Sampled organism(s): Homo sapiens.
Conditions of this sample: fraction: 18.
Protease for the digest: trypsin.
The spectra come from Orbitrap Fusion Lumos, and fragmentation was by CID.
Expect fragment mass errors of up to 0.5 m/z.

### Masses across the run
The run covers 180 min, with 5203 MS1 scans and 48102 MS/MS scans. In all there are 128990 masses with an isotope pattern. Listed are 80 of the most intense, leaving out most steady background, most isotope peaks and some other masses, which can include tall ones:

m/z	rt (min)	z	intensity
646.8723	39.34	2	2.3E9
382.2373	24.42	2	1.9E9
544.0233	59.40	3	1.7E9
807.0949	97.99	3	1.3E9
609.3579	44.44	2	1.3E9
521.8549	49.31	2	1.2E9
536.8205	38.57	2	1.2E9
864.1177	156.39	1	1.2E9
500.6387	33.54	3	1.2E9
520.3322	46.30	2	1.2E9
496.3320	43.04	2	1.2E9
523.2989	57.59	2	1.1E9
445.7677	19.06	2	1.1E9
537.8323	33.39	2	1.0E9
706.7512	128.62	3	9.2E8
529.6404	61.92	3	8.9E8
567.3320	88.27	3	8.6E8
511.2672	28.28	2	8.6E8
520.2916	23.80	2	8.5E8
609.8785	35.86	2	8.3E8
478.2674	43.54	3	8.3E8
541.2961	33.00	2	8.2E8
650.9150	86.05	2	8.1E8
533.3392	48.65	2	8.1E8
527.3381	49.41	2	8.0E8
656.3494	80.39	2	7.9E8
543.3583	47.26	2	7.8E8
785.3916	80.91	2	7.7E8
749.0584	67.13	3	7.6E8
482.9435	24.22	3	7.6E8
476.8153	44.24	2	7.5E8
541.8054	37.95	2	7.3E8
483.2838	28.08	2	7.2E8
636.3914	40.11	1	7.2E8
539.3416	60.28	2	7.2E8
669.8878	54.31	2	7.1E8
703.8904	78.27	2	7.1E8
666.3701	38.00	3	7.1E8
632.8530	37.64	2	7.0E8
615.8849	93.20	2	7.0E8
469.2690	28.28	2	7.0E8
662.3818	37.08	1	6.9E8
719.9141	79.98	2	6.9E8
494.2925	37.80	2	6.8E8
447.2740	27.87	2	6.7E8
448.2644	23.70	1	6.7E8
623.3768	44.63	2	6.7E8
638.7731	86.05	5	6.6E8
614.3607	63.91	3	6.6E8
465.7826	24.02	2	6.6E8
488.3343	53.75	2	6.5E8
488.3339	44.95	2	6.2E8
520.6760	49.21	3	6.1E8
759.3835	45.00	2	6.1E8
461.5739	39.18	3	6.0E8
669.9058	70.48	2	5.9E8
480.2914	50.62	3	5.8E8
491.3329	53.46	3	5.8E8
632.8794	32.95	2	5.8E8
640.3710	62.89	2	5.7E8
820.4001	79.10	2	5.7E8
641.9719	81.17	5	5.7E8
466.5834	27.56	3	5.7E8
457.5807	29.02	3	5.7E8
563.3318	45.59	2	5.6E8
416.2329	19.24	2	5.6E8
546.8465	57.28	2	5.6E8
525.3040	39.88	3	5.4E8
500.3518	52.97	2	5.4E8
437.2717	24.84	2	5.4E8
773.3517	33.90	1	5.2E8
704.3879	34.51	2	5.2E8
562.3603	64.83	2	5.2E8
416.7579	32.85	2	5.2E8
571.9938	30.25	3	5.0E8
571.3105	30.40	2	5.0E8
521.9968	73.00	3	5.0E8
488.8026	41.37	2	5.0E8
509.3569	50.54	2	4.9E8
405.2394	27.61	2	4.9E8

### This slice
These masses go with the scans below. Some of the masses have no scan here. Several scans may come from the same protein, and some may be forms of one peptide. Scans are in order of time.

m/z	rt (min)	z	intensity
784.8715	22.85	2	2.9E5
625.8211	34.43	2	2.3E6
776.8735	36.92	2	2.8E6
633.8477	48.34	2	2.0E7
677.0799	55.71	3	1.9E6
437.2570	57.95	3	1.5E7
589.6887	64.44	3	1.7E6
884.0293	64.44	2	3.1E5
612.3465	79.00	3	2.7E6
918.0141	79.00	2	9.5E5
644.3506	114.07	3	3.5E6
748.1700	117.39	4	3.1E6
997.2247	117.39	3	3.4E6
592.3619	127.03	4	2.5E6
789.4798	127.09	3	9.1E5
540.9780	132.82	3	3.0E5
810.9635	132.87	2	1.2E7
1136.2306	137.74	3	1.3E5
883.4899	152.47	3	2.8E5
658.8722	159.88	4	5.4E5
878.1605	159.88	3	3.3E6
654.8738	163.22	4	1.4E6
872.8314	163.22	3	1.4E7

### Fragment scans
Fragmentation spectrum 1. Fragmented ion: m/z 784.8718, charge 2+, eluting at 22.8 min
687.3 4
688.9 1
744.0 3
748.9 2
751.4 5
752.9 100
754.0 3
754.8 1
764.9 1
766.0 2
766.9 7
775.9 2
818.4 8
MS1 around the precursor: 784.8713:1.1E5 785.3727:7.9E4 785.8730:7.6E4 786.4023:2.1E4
Peak annotations:
818.4	y8
751.4	b4
Candidate: [TMT6plex]-M[Oxidation]QMDGNVSGTQR
Match probability: 35%
Other possibilities: [TMT6plex]-MQM[Oxidation]DGNVSGTQR 20%
From: Liprin-alpha-1 (PPFIA1, Q13136), if the peptide is right

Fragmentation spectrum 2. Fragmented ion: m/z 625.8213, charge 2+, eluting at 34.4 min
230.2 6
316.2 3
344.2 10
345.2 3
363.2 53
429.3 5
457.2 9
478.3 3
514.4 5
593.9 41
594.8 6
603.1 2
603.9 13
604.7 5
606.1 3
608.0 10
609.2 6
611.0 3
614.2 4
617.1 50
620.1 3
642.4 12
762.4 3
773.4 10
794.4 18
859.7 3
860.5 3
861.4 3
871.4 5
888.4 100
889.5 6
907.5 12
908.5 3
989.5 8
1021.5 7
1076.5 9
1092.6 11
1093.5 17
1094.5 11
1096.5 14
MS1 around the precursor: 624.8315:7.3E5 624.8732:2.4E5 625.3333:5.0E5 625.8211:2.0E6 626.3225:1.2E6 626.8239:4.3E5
Peak annotations:
363.2	y3
478.3	y4
794.4	y7
907.5	y8
344.2	b1
457.2	b2
514.4	b3
642.4	b4
773.4	b5
888.4	b6
989.5	b7
1076.5	b8
871.4	b6-NH3
316.2	a1
429.3	a2
617.1	precursor-H2O 2+
908.5	y8 iso1
Candidate: [TMT6plex]-NLGQMDTSR
Match probability: 99%
From: Transcriptional-regulating factor 1 (TRERF1, Q96PN7)

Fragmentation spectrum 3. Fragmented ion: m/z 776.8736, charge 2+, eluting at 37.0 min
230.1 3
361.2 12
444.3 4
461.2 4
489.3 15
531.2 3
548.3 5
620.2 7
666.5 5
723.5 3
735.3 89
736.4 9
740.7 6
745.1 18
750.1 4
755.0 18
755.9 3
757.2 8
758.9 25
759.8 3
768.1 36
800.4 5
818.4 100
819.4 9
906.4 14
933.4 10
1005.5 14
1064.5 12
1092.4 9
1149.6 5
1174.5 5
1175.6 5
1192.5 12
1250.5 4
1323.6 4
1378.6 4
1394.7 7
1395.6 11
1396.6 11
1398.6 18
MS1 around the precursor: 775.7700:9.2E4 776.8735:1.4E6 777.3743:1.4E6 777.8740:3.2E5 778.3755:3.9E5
Peak annotations:
548.3	y5
818.4	y8
933.4	y9
1064.5	y10
1192.5	y11
361.2	b1
489.3	b2
620.2	b3
735.3	b4
906.4	b6
1005.5	b7
1092.4	b8
1149.6	b9
1250.5	b10
1378.6	b11
444.3	y4-NH3
531.2	y5-NH3
800.4	y8-H2O
1174.5	y11-H2O
768.1	precursor-H2O 2+
736.4	b4 iso1
819.4	y8 iso1
Candidate: [TMT6plex]-MQMDGNVSGTQR
Match probability: 99%
From: Liprin-alpha-1 (PPFIA1, Q13136)

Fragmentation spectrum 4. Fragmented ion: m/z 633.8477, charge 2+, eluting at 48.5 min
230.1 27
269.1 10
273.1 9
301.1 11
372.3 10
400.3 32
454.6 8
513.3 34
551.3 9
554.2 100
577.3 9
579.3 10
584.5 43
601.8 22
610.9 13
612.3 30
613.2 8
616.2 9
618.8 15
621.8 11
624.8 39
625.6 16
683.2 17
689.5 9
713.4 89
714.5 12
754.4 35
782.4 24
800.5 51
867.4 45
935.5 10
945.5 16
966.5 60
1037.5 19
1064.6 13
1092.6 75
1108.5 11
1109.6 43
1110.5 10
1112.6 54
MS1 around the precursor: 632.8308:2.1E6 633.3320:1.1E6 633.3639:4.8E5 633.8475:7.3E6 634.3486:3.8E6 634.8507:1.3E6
Peak annotations:
554.2	y4
683.2	y5
754.4	y6
867.4	y7
966.5	y8
301.1	b1
400.3	b2
513.3	b3
584.5	b4
713.4	b5
800.5	b6
1092.6	b8
782.4	b6-H2O
945.5	b7-H2O
273.1	a1
372.3	a2
935.5	a7
1064.6	a8
624.8	precursor-H2O 2+
714.5	b5 iso1
Candidate: [TMT6plex]-AVLAESYER
Match probability: 99%
From: Cytoplasmic aconitate hydratase (ACO1, P21399)

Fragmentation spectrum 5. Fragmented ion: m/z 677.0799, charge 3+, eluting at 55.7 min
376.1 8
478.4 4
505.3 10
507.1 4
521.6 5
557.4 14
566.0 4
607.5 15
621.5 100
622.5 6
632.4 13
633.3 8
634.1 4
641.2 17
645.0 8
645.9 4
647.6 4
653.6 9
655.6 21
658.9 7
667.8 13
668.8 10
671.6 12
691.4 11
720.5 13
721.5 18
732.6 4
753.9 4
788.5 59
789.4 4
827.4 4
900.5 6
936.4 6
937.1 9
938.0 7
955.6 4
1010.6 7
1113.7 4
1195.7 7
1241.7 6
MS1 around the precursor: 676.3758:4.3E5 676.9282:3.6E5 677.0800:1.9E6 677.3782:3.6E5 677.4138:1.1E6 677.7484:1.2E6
Peak annotations:
376.1	y1
505.3	y2
691.4	y4
788.5	y5
955.6	b5
478.4	b5 2+
1113.7	b7
557.4	b7 2+
1241.7	b8
621.5	b8 2+
827.4	b12 2+
753.9	b11-H2O 2+
789.4	y5 iso1
Candidate: [TMT6plex]-K[TMT6plex]TGPLSAQPSVEK[TMT6plex]
Match probability: 99%
From: Centromere protein U (CENPU, Q71F23)

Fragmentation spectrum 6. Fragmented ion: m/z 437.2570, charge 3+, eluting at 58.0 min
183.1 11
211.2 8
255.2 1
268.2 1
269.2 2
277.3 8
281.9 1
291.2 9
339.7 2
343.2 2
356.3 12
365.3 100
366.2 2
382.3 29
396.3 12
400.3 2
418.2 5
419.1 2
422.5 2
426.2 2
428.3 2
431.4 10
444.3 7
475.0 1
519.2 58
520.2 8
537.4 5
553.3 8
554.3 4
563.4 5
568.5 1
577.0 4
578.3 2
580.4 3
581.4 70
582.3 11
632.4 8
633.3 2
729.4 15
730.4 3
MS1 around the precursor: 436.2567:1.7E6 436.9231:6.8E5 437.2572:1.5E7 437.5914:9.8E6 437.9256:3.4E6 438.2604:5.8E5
Peak annotations:
418.2	y3
519.2	y4
632.4	y5
729.4	y6
365.3	y6 2+
343.2	b1
444.3	b2
581.4	b3
291.2	b3 2+
339.7	b4 2+
396.3	b5 2+
356.3	y6-H2O 2+
563.4	b3-H2O
553.3	a3
431.4	precursor-H2O 3+
419.1	y3 iso1
520.2	y4 iso1
582.3	b3 iso1
633.3	y5 iso1
730.4	y6 iso1
Candidate: [TMT6plex]-LTHPITGWR
Match probability: 99%
From: Lysophosphatidylcholine acyltransferase 2 (LPCAT2, Q7L5N7)

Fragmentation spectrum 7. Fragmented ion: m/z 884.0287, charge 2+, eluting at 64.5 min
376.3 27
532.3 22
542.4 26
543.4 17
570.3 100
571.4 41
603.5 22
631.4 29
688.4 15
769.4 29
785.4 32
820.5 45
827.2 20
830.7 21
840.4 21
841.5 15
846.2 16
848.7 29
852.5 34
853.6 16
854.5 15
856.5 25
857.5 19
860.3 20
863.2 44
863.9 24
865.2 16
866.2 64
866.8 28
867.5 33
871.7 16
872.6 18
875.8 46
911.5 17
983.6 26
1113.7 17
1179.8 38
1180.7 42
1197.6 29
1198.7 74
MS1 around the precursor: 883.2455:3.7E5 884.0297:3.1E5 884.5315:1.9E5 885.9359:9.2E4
Peak annotations:
376.3	y1
570.3	y3
785.4	y5
856.5	y6
542.4	b3
769.4	b5
840.4	b6
911.5	b7
1197.6	b10
875.8	precursor-NH3 2+
571.4	y3 iso1
Candidate: [TMT6plex]-QAIINAAASQPPK[TMT6plex]
Match probability: 99%
From: Zinc finger protein 532 (ZNF532, Q9HCE3)

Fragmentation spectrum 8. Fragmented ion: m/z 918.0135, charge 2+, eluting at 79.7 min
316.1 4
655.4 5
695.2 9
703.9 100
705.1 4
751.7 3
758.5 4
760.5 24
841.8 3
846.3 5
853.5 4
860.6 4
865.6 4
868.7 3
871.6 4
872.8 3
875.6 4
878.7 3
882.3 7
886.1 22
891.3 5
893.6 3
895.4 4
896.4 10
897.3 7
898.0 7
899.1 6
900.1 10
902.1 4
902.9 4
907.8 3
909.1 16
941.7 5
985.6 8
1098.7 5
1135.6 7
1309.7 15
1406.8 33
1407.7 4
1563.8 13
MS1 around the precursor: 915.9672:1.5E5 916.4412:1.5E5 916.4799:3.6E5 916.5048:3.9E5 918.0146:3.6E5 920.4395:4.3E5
Peak annotations:
758.5	y4
871.6	y5
985.6	y6
1098.7	y7
1309.7	y9
655.4	y9 2+
1406.8	y10
703.9	y10 2+
760.5	y11 2+
316.1	b3
1563.8	b12
695.2	y10-H2O 2+ or y10-NH3 2+
909.1	precursor-H2O 2+
1407.7	y10 iso1
Candidate: [Acetyl]-SGELPPNINIK[TMT6plex]EPR
Match probability: 99%
From: Sideroflexin-1 (SFXN1, Q9H9B4)

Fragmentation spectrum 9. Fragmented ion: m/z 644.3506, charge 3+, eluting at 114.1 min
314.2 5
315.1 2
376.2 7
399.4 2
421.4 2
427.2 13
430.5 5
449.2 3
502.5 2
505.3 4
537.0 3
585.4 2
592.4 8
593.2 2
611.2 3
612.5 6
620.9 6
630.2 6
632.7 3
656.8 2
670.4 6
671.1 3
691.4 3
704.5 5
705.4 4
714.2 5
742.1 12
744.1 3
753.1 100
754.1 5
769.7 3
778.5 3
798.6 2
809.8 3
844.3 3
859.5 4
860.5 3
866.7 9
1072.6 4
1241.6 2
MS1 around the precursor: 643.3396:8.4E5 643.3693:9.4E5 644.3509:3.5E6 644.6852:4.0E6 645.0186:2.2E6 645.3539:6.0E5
Peak annotations: none
Candidate: [TMT6plex]-EATTAGVGRLEEEALR
Match probability: 30%
From: Coiled-coil domain-containing protein 12 (CCDC12, Q8WUD4), if the peptide is right

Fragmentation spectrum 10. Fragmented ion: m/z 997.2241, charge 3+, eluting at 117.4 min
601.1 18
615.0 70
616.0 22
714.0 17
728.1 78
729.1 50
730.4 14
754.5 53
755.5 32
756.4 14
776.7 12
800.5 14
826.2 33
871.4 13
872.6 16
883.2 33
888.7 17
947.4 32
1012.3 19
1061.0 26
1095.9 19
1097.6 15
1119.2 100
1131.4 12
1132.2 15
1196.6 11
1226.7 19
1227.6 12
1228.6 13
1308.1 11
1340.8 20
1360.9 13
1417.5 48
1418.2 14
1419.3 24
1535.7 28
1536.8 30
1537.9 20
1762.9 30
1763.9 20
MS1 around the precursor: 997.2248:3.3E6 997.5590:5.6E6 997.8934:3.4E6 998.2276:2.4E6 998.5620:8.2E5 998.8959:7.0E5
Peak annotations:
754.5	y7
1097.6	y10
1226.7	y11
1535.7	y14
1095.9	y18 2+
1131.4	y19 2+
800.5	b5
871.4	b6
1228.6	b7
615.0	b7 2+
728.1	b9 2+
776.7	b10 2+
826.2	b11 2+
947.4	b13 2+
1061.0	b15 2+
872.6	y16-H2O 2+
755.5	y7 iso1
1227.6	y11 iso1
1536.8	y14 iso1
Candidate: [TMT6plex]-EQLEAAK[TMT6plex]PEPVIEEVDLANLAPR
Match probability: 99%
From: Coiled-coil domain-containing protein 12 (CCDC12, Q8WUD4)

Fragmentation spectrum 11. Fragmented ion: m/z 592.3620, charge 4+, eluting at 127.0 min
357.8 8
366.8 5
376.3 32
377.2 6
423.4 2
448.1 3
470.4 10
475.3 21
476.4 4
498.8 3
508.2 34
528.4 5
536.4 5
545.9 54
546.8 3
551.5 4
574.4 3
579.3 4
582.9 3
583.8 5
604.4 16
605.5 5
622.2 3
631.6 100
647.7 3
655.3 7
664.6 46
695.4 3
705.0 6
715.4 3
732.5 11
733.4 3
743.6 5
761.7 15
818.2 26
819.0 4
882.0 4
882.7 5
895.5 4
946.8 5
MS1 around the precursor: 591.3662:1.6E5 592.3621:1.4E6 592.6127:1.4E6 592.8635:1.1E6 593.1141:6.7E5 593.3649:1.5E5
Peak annotations:
376.3	y1
475.3	y2
604.4	y3
732.5	y4
579.3	b3
705.0	b8 2+
470.4	b8 3+
761.7	b9 2+
508.2	b9 3+
818.2	b10 2+
545.9	b10 3+
882.0	b11 2+
631.6	b12 3+
664.6	b13 3+
715.4	y4-NH3
377.2	y1 iso1
476.4	y2 iso1
605.5	y3 iso1
733.4	y4 iso1
Candidate: [TMT6plex]-VHIDK[TMT6plex]LEDILQEVK[TMT6plex]
Match probability: 99%
From: Isoform 3 of Kinesin-like protein KIF1B (KIF1B, O60333-3)

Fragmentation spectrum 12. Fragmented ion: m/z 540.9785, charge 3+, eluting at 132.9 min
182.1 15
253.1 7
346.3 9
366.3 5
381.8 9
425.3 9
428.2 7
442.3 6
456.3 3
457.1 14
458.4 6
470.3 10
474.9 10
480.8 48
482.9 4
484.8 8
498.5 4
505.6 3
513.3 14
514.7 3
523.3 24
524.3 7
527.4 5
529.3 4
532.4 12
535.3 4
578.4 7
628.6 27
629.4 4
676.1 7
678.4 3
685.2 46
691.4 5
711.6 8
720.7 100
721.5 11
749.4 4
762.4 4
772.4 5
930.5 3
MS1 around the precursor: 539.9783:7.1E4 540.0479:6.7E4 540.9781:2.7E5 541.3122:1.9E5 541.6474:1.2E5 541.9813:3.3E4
Peak annotations:
182.1	y1
253.1	y2
366.3	y3
772.4	y7
930.5	y9
691.4	b4
346.3	b4 2+
762.4	b5
381.8	b5 2+
425.3	b6 2+
628.6	b10 2+
685.2	b11 2+
720.7	b12 2+
676.1	b11-H2O 2+
711.6	b12-H2O 2+
513.3	b8-H2O 2+ or y10-H2O 2+
535.3	precursor-H2O 3+
Candidate: [TMT6plex]-ANYLASPPLVIAY
Match probability: 90%
From: Cytoplasmic aconitate hydratase (ACO1, P21399)

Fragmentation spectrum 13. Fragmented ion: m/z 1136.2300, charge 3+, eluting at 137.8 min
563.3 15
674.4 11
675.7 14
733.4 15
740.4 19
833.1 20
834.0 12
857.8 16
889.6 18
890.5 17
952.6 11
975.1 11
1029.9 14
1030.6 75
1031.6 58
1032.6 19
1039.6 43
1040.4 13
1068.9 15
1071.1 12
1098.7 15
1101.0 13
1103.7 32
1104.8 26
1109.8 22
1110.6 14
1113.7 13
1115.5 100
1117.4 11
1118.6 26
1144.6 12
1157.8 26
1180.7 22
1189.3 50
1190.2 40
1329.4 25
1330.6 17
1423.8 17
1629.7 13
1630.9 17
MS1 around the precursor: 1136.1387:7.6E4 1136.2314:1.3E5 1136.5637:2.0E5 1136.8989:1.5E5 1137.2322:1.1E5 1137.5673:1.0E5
Peak annotations:
563.3	y4
733.4	y6
1030.6	y9
1629.7	y14
1029.9	y17 2+
675.7	b10 2+
833.1	b12 2+
889.6	b13 2+
975.1	b15 2+
1039.6	b16 2+
1189.3	b18 2+
1031.6	y9 iso1
Candidate: [TMT6plex]-TTLAYGDM[Oxidation]NHEWIGNEWLPSLGLPQYR
Match probability: 90%
From: Liprin-alpha-1 (PPFIA1, Q13136)

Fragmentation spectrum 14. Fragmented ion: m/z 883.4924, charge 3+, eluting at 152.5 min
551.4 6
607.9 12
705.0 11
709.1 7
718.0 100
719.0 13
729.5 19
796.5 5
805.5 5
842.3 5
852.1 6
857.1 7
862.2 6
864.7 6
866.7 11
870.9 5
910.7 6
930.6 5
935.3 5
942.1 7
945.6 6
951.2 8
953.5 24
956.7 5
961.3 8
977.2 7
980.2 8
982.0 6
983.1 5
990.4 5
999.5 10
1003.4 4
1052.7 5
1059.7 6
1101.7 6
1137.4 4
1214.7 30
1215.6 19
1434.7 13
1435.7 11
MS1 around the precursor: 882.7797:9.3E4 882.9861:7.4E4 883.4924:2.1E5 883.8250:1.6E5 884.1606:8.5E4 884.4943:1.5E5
Peak annotations:
980.2	y6
1434.7	y10
718.0	y10 2+
729.5	b5
1101.7	b9
1214.7	b10
607.9	b10 2+
705.0	b12 2+
956.7	b16-H2O 2+
1215.6	b10 iso1
1435.7	y10 iso1
Candidate: [TMT6plex]-ILMAAPGM[Oxidation]AIPPFIM[Oxidation]NTLEK[TMT6plex]
Match probability: 80%
Other possibilities: [TMT6plex]-ILM[Oxidation]AAPGMAIPPFIM[Oxidation]NTLEK[TMT6plex] 5%
From: Sideroflexin-1 (SFXN1, Q9H9B4)

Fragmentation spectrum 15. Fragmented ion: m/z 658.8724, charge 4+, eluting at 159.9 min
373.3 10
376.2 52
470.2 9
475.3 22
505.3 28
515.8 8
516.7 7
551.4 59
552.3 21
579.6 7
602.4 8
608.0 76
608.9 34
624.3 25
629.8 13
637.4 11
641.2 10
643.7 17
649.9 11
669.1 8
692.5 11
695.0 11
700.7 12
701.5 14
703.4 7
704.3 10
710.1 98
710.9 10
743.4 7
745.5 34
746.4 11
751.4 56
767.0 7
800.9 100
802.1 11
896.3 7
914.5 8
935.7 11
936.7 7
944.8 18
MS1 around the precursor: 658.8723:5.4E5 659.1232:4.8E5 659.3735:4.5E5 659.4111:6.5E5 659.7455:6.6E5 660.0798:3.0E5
Peak annotations:
376.2	y1
505.3	y2
710.1	y10 2+
896.3	y14 2+
944.8	y15 2+
745.5	b5
551.4	b9 2+
608.0	b10 2+
935.7	y15-H2O 2+
746.4	b5 iso1
Candidate: [TMT6plex]-ILM[Oxidation]AAPGMAIPPFIMNTLEK[TMT6plex]
Match probability: 85%
From: Sideroflexin-1 (SFXN1, Q9H9B4)

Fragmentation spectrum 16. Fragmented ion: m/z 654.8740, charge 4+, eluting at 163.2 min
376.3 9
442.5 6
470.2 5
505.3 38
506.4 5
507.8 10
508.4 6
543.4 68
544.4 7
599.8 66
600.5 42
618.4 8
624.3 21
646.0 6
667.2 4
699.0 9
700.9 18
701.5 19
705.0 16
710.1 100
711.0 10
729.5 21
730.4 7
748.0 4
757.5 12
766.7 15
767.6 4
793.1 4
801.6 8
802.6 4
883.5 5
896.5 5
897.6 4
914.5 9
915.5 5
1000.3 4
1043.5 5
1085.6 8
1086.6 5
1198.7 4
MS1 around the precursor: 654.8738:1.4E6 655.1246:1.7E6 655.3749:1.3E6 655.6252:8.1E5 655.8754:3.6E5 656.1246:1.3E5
Compared with scan 15, this peptide measures about 15.99 Da lighter. Shared peaks include that scan's y1, y2 and y10 2+. Moved by the same mass, divided by the ion's charge: that scan's b5 to 729.5, b9 2+ to 543.4, b10 2+ to 599.8.
Peak annotations:
376.3	y1
505.3	y2
618.4	y3
710.1	y10 2+
766.7	y11 2+
729.5	b5
883.5	b7
507.8	b8 2+
1085.6	b9
543.4	b9 2+
1198.7	b10
599.8	b10 2+
1000.3	b17 2+
700.9	y10-H2O 2+
757.5	y11-H2O 2+
793.1	y12-H2O 2+
506.4	y2 iso1
730.4	b5 iso1
1086.6	b9 iso1
Candidate: [TMT6plex]-ILMAAPGMAIPPFIMNTLEK[TMT6plex]
Match probability: 90%
From: Sideroflexin-1 (SFXN1, Q9H9B4)

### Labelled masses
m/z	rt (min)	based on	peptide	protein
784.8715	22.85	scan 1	[TMT6plex]-M[Oxidation]QMDGNVSGTQR (only a guess)	PPFIA1, if the peptide is right
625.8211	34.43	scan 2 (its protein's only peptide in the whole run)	[TMT6plex]-NLGQMDTSR	TRERF1 (rests on one peptide)
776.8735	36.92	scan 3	[TMT6plex]-MQMDGNVSGTQR	PPFIA1
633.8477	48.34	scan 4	[TMT6plex]-AVLAESYER	ACO1
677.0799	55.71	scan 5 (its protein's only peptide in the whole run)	[TMT6plex]-K[TMT6plex]TGPLSAQPSVEK[TMT6plex]	CENPU (rests on one peptide)
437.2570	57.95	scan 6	[TMT6plex]-LTHPITGWR	LPCAT2
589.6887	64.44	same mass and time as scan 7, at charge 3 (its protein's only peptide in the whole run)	[TMT6plex]-QAIINAAASQPPK[TMT6plex]	ZNF532 (rests on one peptide)
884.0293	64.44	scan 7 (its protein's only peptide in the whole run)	[TMT6plex]-QAIINAAASQPPK[TMT6plex]	ZNF532 (rests on one peptide)
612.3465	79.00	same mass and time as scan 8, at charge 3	[Acetyl]-SGELPPNINIK[TMT6plex]EPR	SFXN1
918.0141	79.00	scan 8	[Acetyl]-SGELPPNINIK[TMT6plex]EPR	SFXN1
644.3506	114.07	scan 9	[TMT6plex]-EATTAGVGRLEEEALR (only a guess)	CCDC12, if the peptide is right
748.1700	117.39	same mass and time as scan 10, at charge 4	[TMT6plex]-EQLEAAK[TMT6plex]PEPVIEEVDLANLAPR	CCDC12
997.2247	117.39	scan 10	[TMT6plex]-EQLEAAK[TMT6plex]PEPVIEEVDLANLAPR	CCDC12
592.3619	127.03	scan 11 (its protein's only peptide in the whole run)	[TMT6plex]-VHIDK[TMT6plex]LEDILQEVK[TMT6plex]	KIF1B (rests on one peptide)
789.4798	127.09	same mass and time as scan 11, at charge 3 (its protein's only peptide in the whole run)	[TMT6plex]-VHIDK[TMT6plex]LEDILQEVK[TMT6plex]	KIF1B (rests on one peptide)
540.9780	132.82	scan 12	[TMT6plex]-ANYLASPPLVIAY	ACO1
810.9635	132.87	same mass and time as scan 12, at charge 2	[TMT6plex]-ANYLASPPLVIAY	ACO1
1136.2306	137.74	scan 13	[TMT6plex]-TTLAYGDM[Oxidation]NHEWIGNEWLPSLGLPQYR	PPFIA1
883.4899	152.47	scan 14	[TMT6plex]-ILMAAPGM[Oxidation]AIPPFIM[Oxidation]NTLEK[TMT6plex] (site uncertain)	SFXN1
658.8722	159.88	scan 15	[TMT6plex]-ILM[Oxidation]AAPGMAIPPFIMNTLEK[TMT6plex]	SFXN1
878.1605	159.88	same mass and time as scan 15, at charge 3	[TMT6plex]-ILM[Oxidation]AAPGMAIPPFIMNTLEK[TMT6plex]	SFXN1
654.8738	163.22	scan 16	[TMT6plex]-ILMAAPGMAIPPFIMNTLEK[TMT6plex]	SFXN1
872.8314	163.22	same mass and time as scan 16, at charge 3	[TMT6plex]-ILMAAPGMAIPPFIMNTLEK[TMT6plex]	SFXN1

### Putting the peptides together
- Scans 3 and 13: 2 peptides of Liprin-alpha-1 (PPFIA1, Q13136). These scans cover residues 955-981 and 1180-1191 of its 1202 residues. Scan 1 may belong here too.
- Scans 4 and 12: 2 peptides of Cytoplasmic aconitate hydratase (ACO1, P21399). These scans cover residues 548-560 and 794-802 of its 889 residues.
- Scans 8, 14, 15 and 16: 2 peptides of Sideroflexin-1 (SFXN1, Q9H9B4). These scans cover residues 2-15 and 234-253 of its 322 residues.